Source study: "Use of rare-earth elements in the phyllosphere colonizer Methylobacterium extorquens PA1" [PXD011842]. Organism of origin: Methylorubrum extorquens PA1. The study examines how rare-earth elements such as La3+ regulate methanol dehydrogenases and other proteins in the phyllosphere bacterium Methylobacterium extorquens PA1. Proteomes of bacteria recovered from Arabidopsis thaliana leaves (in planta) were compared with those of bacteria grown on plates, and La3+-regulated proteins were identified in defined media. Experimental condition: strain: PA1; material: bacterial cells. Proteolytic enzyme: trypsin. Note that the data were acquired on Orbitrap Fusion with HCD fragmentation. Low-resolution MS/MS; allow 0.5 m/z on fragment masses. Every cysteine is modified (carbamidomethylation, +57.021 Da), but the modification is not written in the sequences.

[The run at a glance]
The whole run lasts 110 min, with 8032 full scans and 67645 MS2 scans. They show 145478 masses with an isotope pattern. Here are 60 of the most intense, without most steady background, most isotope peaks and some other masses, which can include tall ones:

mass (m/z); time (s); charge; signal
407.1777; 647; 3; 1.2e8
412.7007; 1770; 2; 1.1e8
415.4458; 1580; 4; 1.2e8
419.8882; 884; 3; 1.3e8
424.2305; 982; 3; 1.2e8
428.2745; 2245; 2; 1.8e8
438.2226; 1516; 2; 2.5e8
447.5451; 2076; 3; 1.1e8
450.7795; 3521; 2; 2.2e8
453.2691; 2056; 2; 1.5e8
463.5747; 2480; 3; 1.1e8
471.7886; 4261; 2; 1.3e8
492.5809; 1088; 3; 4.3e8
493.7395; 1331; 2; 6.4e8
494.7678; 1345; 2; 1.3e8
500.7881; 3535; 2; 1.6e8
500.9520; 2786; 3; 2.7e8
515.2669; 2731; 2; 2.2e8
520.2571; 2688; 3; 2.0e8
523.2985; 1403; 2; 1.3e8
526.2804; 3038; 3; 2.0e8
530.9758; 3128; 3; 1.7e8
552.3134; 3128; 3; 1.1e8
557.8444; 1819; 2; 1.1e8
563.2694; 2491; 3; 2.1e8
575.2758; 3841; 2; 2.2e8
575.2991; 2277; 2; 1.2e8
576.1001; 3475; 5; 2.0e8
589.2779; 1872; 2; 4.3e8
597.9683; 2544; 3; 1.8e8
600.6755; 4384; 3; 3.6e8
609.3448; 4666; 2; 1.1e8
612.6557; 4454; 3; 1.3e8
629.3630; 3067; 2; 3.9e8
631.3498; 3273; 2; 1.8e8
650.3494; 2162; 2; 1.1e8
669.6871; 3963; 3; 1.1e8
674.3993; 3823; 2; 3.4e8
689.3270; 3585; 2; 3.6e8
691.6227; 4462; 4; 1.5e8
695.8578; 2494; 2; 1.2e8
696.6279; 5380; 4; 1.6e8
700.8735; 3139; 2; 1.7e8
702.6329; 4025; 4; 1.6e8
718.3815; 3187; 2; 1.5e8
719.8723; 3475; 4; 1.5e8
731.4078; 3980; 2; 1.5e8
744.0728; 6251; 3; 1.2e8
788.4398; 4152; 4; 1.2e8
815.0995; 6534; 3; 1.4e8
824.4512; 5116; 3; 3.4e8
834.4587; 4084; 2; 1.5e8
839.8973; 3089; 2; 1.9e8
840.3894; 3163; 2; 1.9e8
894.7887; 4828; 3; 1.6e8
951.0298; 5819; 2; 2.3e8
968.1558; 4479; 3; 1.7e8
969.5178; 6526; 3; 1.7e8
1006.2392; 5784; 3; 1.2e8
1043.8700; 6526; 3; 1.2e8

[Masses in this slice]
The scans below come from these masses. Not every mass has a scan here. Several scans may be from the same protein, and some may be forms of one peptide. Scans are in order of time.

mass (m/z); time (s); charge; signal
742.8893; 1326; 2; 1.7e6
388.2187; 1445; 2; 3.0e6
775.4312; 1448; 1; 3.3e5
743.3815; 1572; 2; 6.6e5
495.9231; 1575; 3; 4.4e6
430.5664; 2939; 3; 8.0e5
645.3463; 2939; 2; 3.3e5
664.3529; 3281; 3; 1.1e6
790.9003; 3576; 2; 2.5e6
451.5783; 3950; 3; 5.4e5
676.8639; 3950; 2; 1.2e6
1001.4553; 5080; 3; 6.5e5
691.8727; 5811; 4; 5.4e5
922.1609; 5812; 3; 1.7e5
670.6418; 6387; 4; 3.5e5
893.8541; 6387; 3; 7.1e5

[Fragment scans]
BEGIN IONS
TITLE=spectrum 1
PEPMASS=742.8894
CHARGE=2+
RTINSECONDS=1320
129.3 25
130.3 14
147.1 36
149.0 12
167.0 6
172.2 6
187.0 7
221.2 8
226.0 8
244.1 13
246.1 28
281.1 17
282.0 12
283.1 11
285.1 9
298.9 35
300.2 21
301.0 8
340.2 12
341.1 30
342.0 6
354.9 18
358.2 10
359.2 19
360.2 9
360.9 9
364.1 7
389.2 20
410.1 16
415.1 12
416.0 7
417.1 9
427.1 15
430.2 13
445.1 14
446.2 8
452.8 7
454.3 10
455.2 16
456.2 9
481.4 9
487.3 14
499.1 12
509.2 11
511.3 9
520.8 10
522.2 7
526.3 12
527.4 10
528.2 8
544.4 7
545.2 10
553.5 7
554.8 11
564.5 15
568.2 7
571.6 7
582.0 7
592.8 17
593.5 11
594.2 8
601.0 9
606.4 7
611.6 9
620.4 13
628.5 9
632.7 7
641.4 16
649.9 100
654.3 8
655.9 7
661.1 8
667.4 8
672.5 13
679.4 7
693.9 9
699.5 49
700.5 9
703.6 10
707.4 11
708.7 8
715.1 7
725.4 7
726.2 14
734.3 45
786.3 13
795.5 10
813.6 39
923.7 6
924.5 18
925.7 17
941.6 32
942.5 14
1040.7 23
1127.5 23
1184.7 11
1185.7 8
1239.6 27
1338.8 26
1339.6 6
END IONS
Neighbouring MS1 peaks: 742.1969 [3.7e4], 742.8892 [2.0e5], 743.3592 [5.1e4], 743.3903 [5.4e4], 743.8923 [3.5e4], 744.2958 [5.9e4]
Candidate: ADNGSVQNPDKIVK
Certainty: 99%
Protein: Peptidyl-prolyl cis-trans isomerase (KEC54_26210, A0A1P8QN12, Methylorubrum extorquens)
Assignments: y1 = 147.1, y2 = 246.1, y3 = 359.2, y4 = 487.3, y6 = 699.5, y7 = 813.6, y8 = 941.6, y9 = 1040.7, y9(2+) = 520.8, y10 = 1127.5, y11 = 1184.7, y12(2+) = 649.9, y13(2+) = 707.4, b2 = 187.0, b4 = 358.2, b5 = 445.1, b6 = 544.4, b7 = 672.5, b8 = 786.3, b12 = 1239.6, b13 = 1338.8, y7-H2O = 795.5, y8-H2O = 923.7, y8-NH3 = 924.5, b4-H2O = 340.2, b5-H2O = 427.1, b6-H2O = 526.3, b7-H2O = 654.3, b4-NH3 or y3-H2O = 341.1, parent-H2O(2+) = 734.3, y6 M+1 = 700.5, y8 M+1 = 942.5, y11 M+1 = 1185.7, b13 M+1 = 1339.6

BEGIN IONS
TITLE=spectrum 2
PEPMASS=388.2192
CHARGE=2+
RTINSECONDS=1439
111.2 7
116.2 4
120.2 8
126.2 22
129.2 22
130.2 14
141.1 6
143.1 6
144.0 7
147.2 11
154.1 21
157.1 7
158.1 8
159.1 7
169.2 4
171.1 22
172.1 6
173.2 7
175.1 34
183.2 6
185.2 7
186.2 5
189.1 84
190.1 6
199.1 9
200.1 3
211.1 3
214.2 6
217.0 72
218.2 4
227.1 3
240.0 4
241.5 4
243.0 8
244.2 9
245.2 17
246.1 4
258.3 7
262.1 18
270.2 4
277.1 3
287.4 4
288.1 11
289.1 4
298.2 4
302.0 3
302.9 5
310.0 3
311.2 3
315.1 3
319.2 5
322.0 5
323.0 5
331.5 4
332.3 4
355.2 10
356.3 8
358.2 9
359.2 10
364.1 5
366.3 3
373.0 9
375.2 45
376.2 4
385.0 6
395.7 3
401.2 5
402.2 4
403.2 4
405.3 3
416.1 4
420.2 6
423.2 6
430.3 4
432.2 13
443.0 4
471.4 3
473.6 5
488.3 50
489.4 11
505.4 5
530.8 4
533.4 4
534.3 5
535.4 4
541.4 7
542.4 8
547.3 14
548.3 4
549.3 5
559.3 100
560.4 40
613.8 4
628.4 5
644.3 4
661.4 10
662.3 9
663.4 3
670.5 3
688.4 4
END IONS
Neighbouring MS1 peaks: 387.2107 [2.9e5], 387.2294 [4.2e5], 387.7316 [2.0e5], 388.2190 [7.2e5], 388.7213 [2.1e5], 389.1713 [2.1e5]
Candidate: SEALLSR
Certainty: 99%
Protein: Uncharacterized protein (KEC54_13295, A0AAX3WQT9, Methylorubrum extorquens)
Assignments: y1 = 175.1, y2 = 262.1, y3 = 375.2, y4 = 488.3, y5 = 559.3, y6 = 688.4, b2 = 217.0, b3 = 288.1, b4 = 401.2, y1-H2O = 157.1, y1-NH3 = 158.1, y3-NH3 = 358.2, b2-H2O = 199.1, a2 = 189.1, y2-NH3 or y4(2+) = 245.2, y3 M+1 = 376.2, y4 M+1 = 489.4, y5 M+1 = 560.4

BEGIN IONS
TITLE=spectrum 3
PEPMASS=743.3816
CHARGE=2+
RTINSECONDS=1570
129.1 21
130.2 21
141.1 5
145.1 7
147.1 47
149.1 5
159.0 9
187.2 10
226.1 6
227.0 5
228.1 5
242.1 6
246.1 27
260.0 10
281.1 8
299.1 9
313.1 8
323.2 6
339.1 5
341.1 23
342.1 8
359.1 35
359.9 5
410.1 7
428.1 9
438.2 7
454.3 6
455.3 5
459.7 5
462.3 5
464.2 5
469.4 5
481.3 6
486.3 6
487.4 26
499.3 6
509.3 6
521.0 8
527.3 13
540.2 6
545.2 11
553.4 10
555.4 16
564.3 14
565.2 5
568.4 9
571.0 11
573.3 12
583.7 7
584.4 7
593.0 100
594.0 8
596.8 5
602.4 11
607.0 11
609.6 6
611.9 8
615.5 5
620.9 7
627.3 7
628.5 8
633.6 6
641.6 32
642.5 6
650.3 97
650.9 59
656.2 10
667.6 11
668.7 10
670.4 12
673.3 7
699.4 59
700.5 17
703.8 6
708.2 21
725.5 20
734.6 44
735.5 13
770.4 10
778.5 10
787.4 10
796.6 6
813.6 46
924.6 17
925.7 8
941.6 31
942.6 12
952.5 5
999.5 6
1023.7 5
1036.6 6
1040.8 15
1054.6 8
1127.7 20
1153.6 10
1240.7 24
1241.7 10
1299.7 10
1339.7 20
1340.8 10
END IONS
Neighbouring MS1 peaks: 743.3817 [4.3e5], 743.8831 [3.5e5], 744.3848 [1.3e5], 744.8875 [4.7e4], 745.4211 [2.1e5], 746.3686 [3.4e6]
Against scan 1, the neutral mass is about 0.98 Da heavier. Recurring here: scan 1's y2, y4, y6, y7, y8, y9(2+), y10 and y12(2+).
Candidate: ADN(+0.98)GSVQNPDKIVK
Certainty: 98%
Protein: Peptidyl-prolyl cis-trans isomerase (KEC54_26210, A0A1P8QN12, Methylorubrum extorquens)
Assignments: y1 = 147.1, y2 = 246.1, y4 = 487.4, y5 = 602.4, y6 = 699.4, y7 = 813.6, y8 = 941.6, y9(2+) = 521.0, y10 = 1127.7, y11(2+) = 593.0, y12 = 1299.7, y12(2+) = 650.3, y13(2+) = 708.2, b2 = 187.2, b4 = 359.1, b6 = 545.2, b7 = 673.3, b8 = 787.4, b10 = 999.5, b12 = 1240.7, b13 = 1339.7, b13(2+) = 670.4, y1-H2O = 129.1, y4-H2O = 469.4, y5-H2O = 584.4, y7-NH3 = 796.6, b4-H2O = 341.1, b5-H2O = 428.1, b6-H2O = 527.3, b7-NH3 = 656.2, b8-NH3 = 770.4, a2 = 159.0, y10(2+) or b11(2+) = 564.3, parent-H2O(2+) = 734.6, y6 M+1 = 700.5, y8 M+1 = 942.6, b12 M+1 = 1241.7, b13 M+1 = 1340.8

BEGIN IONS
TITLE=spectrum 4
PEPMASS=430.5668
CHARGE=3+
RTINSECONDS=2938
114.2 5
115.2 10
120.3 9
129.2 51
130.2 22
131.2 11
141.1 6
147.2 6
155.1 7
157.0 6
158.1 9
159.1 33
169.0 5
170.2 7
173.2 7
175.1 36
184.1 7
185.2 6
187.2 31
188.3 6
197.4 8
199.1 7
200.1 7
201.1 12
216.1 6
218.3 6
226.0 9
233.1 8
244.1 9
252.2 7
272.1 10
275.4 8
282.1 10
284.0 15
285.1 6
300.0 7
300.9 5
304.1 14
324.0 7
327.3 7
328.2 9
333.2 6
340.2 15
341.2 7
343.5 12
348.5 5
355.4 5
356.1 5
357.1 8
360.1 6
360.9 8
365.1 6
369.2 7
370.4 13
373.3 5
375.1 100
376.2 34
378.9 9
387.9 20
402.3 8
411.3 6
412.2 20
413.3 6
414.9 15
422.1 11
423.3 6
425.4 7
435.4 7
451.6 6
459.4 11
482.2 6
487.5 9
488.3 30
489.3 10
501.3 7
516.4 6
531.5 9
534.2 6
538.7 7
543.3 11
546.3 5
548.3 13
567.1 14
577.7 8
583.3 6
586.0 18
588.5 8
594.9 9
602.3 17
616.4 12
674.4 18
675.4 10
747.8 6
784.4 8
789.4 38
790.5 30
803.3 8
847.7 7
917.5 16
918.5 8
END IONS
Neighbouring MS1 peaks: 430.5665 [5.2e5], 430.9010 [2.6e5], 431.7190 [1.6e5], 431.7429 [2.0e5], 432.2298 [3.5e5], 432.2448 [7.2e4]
Candidate: TGTLKDWIAER
Certainty: 99%
Protein: BolA-like protein (TK0001_2501, A0A2N9AP73, Methylorubrum extorquens)
Assignments: y1 = 175.1, y2 = 304.1, y3 = 375.1, y4 = 488.3, y5 = 674.4, y6 = 789.4, y7 = 917.5, y7(2+) = 459.4, y10(2+) = 594.9, b4 = 373.3, b4(2+) = 187.2, b5 = 501.3, b6 = 616.4, y1-NH3 = 158.1, b2-H2O = 141.1, b7-H2O = 784.4, y3 M+1 = 376.2, y4 M+1 = 489.3, y5 M+1 = 675.4, y7 M+1 = 918.5

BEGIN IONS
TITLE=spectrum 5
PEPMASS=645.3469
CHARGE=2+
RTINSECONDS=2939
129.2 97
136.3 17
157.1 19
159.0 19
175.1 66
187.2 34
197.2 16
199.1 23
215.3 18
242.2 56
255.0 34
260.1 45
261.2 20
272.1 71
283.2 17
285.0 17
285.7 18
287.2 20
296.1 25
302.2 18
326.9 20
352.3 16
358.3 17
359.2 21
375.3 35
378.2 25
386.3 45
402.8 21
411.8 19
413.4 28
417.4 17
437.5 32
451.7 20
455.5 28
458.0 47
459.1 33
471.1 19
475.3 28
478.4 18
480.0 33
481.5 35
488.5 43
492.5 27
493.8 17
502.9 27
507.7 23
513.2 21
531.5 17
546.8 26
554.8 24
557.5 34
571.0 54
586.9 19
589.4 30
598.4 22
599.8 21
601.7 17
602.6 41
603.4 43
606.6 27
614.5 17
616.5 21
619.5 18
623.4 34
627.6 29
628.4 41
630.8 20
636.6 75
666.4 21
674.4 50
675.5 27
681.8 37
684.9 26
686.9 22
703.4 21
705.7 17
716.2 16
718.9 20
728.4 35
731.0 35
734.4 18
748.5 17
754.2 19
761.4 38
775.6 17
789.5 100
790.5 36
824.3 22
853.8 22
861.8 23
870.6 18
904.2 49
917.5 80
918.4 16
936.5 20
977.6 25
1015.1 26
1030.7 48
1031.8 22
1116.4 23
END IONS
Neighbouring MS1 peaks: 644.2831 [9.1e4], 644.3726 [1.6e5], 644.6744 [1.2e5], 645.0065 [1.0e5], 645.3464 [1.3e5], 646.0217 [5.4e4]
Same neutral mass as scan 4, at another charge and at about the same time. Recurring here: that scan's b6, y1, y3, y4, y5, y6 and y7.
Candidate: TGTLKDWIAER
Certainty: 99%
Protein: BolA-like protein (TK0001_2501, A0A2N9AP73, Methylorubrum extorquens)
Assignments: y1 = 175.1, y3 = 375.3, y4 = 488.5, y5 = 674.4, y6 = 789.5, y7 = 917.5, y8 = 1030.7, b3 = 260.1, b6 = 616.5, y2-NH3 = 287.2, b3-H2O = 242.2, b6-H2O = 598.4, parent-H2O(2+) = 636.6, y5 M+1 = 675.5, y6 M+1 = 790.5, y7 M+1 = 918.4, y8 M+1 = 1031.8

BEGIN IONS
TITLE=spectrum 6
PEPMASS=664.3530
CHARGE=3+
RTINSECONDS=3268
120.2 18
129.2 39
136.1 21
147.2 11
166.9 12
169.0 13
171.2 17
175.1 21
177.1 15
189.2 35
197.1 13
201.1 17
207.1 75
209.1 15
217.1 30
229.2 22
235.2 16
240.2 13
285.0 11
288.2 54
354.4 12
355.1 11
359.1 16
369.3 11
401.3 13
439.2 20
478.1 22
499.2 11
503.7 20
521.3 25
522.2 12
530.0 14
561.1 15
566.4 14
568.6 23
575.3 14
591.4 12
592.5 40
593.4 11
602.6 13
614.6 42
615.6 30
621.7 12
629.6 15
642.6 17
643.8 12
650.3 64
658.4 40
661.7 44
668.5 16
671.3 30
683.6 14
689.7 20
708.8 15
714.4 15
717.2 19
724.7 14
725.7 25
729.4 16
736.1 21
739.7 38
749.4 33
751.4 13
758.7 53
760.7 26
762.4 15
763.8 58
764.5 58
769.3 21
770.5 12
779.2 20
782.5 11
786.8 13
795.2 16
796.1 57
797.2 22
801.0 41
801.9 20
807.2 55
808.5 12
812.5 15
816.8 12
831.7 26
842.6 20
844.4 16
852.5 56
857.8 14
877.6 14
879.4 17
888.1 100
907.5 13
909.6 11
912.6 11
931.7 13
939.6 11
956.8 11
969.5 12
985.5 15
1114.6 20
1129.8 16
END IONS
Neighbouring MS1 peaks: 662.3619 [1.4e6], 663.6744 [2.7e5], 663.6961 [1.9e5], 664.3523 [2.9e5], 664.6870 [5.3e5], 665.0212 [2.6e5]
Compared with scan 2, the neutral mass is about 1215.61 Da heavier. The peaks in common include that scan's b2, b3, b4 and y1.
Candidate: SEALLSRVEEKVESASTR
Certainty: 99%
Protein: Uncharacterized protein (KEC54_13295, A0AAX3WQT9, Methylorubrum extorquens)
Assignments: y1 = 175.1, y5 = 521.3, y6 = 650.3, y7 = 749.4, y8 = 877.6, y10(2+) = 568.6, y13(2+) = 739.7, y14(2+) = 796.1, y15(2+) = 852.5, y16(2+) = 888.1, y16(3+) = 592.5, b2 = 217.1, b3 = 288.2, b4 = 401.3, b9 = 985.5, b10 = 1114.6, b12(2+) = 671.3, b13(2+) = 736.1, a2 = 189.2, a7 = 729.4, parent-H2O(3+) = 658.4, y5 M+1 = 522.2

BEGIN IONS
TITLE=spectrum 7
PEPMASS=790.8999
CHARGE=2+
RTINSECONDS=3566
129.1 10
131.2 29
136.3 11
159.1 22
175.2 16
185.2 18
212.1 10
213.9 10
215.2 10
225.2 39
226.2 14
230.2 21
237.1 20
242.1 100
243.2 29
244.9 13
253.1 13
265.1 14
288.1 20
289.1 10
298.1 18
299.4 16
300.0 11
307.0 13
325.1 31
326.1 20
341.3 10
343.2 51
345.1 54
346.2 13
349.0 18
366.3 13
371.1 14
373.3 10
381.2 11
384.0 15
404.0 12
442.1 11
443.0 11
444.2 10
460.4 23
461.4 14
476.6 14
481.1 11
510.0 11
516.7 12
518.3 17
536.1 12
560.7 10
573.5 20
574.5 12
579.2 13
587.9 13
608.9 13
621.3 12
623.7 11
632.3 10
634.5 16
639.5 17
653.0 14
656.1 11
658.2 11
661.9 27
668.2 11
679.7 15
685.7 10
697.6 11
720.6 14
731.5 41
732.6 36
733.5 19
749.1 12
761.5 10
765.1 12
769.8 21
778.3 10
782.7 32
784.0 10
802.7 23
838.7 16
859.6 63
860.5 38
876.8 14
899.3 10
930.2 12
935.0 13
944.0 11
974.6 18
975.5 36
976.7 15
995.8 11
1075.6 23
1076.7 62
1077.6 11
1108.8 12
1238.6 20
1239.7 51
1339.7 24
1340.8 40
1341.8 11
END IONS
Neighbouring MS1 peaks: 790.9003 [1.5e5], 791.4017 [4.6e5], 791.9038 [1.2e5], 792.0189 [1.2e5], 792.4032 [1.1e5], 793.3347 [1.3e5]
Candidate: IQTYTDGASALDGLR
Certainty: 99%
Protein: Transcriptional regulatory protein ChvI (chvI, A0A1S1P5R7, Methylorubrum extorquens)
Assignments: y1 = 175.2, y2 = 288.1, y3 = 345.1, y4 = 460.4, y5 = 573.5, y7 = 731.5, y7(2+) = 366.3, y9 = 859.6, y10 = 974.6, y11 = 1075.6, y12 = 1238.6, y13 = 1339.7, b2 = 242.1, b3 = 343.2, b2-NH3 = 225.2, b7-H2O = 761.5, y9 M+1 = 860.5

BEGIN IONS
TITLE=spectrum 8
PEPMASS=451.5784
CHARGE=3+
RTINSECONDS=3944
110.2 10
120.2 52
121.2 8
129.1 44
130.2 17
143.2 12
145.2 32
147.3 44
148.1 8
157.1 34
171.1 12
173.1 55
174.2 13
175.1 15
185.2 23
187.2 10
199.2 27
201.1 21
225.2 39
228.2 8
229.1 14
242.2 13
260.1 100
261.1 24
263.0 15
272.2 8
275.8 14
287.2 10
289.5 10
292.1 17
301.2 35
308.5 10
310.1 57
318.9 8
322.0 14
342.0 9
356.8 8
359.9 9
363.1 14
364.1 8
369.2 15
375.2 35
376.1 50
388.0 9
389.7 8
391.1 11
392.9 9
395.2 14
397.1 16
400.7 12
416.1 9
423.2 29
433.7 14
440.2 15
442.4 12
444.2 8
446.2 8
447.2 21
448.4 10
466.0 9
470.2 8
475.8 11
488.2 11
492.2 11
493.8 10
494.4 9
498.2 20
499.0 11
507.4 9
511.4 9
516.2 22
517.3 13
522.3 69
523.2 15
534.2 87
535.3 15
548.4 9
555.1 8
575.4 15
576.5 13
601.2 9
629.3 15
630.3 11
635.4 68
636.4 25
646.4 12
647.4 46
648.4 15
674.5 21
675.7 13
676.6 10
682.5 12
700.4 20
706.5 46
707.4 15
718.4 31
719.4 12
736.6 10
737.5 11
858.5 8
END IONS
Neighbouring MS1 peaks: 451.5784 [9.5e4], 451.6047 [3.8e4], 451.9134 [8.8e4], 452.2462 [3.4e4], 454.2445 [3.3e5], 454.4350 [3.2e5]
Candidate: HSPPDLAIFDIK
Certainty: 99%
Protein: Transcriptional regulatory protein ChvI (chvI, A0A1S1P5R7, Methylorubrum extorquens)
Assignments: y1 = 147.3, y2 = 260.1, y3 = 375.2, y4 = 522.3, y5 = 635.4, y6 = 706.5, b2 = 225.2, b5 = 534.2, b6 = 647.4, b7 = 718.4, b7(2+) = 359.9, y1-H2O = 129.1, b5-H2O or y9(2+) = 516.2, F immonium = 120.2, y4 M+1 = 523.2, b5 M+1 = 535.3, y5 M+1 = 636.4, b6 M+1 = 648.4, y6 M+1 = 707.4, b7 M+1 = 719.4

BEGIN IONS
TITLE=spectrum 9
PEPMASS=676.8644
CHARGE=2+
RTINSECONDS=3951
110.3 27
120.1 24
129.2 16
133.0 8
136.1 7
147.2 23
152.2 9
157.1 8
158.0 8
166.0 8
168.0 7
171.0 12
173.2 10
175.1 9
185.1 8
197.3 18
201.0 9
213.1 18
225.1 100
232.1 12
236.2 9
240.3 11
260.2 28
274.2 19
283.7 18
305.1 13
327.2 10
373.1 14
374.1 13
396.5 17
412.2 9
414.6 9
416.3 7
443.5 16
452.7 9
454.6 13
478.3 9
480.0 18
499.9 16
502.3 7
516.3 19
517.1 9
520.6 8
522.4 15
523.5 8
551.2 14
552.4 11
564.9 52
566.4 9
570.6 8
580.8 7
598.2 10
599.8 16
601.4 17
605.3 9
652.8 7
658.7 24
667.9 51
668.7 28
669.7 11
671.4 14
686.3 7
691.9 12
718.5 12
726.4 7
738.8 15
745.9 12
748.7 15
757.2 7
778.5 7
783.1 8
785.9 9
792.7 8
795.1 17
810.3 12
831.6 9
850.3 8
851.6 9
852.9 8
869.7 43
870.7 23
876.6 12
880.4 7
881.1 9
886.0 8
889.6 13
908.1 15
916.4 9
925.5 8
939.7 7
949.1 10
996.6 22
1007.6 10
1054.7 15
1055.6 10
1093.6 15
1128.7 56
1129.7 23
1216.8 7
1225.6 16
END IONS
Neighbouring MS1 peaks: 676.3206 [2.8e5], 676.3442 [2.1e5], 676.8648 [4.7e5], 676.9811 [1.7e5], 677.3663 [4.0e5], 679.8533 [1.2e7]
The same neutral mass as scan 8, at another charge and at about the same time. Recurring here: that scan's b2, b7, y1, y2 and y4.
Candidate: HSPPDLAIFDIK
Certainty: 95%
Protein: Transcriptional regulatory protein ChvI (chvI, A0A1S1P5R7, Methylorubrum extorquens)
Assignments: y1 = 147.2, y2 = 260.2, y4 = 522.4, y10 = 1128.7, y10(2+) = 564.9, b2 = 225.1, b7 = 718.5, b8 = 831.6, b8(2+) = 416.3, b10 = 1093.6, y1-H2O = 129.2, parent-H2O(2+) = 667.9, F immonium = 120.1, y10 M+1 = 1129.7

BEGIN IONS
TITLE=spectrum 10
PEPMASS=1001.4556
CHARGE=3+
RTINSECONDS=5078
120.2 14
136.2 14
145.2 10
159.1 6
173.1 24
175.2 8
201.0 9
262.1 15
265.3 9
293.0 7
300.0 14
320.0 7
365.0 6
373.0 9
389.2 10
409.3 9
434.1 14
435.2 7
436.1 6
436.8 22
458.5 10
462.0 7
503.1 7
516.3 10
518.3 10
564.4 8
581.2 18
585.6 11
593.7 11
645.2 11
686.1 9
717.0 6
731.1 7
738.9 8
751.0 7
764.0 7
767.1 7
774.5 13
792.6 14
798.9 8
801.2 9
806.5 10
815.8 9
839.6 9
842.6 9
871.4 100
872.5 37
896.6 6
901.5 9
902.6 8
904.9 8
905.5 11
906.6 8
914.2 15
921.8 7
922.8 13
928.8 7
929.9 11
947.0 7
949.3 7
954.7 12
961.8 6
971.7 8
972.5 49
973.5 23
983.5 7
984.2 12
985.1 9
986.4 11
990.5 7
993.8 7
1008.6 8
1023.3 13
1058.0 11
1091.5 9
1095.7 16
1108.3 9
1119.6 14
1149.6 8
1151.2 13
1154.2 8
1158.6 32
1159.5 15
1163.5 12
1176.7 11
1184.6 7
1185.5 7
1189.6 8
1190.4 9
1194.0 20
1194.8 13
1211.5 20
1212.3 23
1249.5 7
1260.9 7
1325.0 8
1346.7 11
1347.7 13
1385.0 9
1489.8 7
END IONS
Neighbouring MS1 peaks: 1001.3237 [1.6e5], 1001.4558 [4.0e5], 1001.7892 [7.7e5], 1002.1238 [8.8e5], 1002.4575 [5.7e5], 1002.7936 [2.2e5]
Candidate: unknown

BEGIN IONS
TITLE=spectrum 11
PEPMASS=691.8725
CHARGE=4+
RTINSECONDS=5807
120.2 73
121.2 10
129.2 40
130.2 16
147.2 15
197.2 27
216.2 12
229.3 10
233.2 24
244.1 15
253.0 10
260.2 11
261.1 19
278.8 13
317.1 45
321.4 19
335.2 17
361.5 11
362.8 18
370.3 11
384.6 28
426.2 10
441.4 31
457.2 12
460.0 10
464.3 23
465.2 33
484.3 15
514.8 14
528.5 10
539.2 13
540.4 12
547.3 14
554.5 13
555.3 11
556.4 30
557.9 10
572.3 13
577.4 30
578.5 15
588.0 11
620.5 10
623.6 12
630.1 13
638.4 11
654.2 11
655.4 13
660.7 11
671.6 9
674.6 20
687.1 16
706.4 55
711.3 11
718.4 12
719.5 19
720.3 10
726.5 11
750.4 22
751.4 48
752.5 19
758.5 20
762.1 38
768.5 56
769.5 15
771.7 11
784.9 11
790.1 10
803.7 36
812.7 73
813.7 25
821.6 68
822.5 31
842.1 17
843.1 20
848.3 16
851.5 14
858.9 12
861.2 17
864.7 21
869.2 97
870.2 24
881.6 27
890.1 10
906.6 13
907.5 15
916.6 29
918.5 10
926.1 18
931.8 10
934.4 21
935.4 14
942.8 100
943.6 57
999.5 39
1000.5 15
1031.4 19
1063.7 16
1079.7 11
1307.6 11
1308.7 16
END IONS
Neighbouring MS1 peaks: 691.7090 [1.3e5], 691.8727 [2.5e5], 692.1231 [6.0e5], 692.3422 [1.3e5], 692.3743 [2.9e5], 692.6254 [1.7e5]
Candidate: QKSDLPVIFLTSKDEEIDELFGLK
Certainty: 99%
Protein: Transcriptional regulatory protein ChvI (chvI, A0A1S1P5R7, Methylorubrum extorquens)
Assignments: y1 = 147.2, y2 = 260.2, y3 = 317.1, y4 = 464.3, y5 = 577.4, y6 = 706.4, y7 = 821.6, y8 = 934.4, y9 = 1063.7, y11 = 1307.6, y12(2+) = 718.4, y13(2+) = 762.1, y14(2+) = 812.7, y15(2+) = 869.2, y16(2+) = 942.8, y17(2+) = 999.5, b5 = 572.3, b6(2+) = 335.2, b7 = 768.5, b8 = 881.6, b8(2+) = 441.4, b15(2+) = 851.5, b7-H2O = 750.4, b7-NH3 = 751.4, a2 = 229.3, y1-H2O or b2(2+) = 129.2, F immonium = 120.2, y5 M+1 = 578.5, b7-NH3 M+1 = 752.5, b7 M+1 = 769.5, y7 M+1 = 822.5, y8 M+1 = 935.4

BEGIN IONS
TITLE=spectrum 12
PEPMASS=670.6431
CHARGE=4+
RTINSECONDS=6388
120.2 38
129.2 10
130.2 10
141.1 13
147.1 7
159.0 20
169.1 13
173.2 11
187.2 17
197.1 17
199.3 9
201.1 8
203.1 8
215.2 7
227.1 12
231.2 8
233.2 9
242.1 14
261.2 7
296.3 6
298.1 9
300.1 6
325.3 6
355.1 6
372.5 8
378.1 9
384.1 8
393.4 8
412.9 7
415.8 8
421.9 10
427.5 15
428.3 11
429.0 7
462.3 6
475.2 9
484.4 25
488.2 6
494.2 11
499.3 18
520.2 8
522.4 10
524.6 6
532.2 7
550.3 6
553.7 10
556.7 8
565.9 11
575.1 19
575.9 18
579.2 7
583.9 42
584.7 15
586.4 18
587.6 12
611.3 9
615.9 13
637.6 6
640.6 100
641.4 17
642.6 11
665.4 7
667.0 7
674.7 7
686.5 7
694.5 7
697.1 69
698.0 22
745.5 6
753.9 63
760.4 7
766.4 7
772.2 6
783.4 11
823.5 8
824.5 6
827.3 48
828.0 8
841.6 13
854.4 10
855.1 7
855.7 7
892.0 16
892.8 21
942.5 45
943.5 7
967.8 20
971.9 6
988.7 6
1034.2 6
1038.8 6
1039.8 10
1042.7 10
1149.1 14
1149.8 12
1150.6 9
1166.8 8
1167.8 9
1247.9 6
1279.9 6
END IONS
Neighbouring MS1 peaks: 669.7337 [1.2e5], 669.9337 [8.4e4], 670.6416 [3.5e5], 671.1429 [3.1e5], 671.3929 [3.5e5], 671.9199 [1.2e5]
Candidate: GEPVTLTVTEFLILQALAQRPGVVK
Certainty: 99%
Protein: Transcriptional regulatory protein ChvI (chvI, A0A1S1P5R7, Methylorubrum extorquens)
Assignments: y1 = 147.1, y3(2+) = 173.2, y5 = 499.3, y7 = 783.4, y8 = 854.4, y9 = 967.8, y10 = 1038.8, y11 = 1166.8, y11(2+) = 583.9, y12 = 1279.9, y12(2+) = 640.6, y13(2+) = 697.1, y14(2+) = 753.9, y15(2+) = 827.3, y16(2+) = 892.0, y17(2+) = 942.5, b2 = 187.2, b5 = 484.4, y1-H2O = 129.2, y6-H2O = 637.6, b2-H2O = 169.1, a2 = 159.0, F immonium = 120.2

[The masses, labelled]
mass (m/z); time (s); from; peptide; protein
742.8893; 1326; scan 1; ADNGSVQNPDKIVK; Peptidyl-prolyl cis-trans isomerase (A0A1P8QN12)
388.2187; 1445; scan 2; SEALLSR; Uncharacterized protein (A0AAX3WQT9)
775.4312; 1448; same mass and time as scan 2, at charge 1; SEALLSR; Uncharacterized protein (A0AAX3WQT9)
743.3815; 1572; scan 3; ADN(+0.98)GSVQNPDKIVK; Peptidyl-prolyl cis-trans isomerase (A0A1P8QN12)
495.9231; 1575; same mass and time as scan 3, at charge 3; ADN(+0.98)GSVQNPDKIVK; Peptidyl-prolyl cis-trans isomerase (A0A1P8QN12)
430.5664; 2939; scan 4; TGTLKDWIAER; BolA-like protein (A0A2N9AP73)
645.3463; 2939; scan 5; TGTLKDWIAER; BolA-like protein (A0A2N9AP73)
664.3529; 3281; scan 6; SEALLSRVEEKVESASTR; Uncharacterized protein (A0AAX3WQT9)
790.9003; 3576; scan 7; IQTYTDGASALDGLR; chvI
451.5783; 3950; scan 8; HSPPDLAIFDIK; chvI
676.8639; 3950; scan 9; HSPPDLAIFDIK; chvI
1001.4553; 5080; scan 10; unknown; -
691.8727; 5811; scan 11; QKSDLPVIFLTSKDEEIDELFGLK; chvI
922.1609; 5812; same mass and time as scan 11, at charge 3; QKSDLPVIFLTSKDEEIDELFGLK; chvI
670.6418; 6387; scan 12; GEPVTLTVTEFLILQALAQRPGVVK; chvI
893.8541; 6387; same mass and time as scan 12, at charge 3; GEPVTLTVTEFLILQALAQRPGVVK; chvI

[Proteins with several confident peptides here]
- Scans 2 and 6: 2 peptides of Uncharacterized protein (KEC54_13295, A0AAX3WQT9, Methylorubrum extorquens). These scans cover residues 71-88 of its 168 residues.
- Scans 7, 8, 9, 11 and 12: 4 peptides of Transcriptional regulatory protein ChvI (chvI, A0A1S1P5R7, Methylorubrum extorquens). These scans cover residues 28-54, 69-92 and 158-182 of its 237 residues.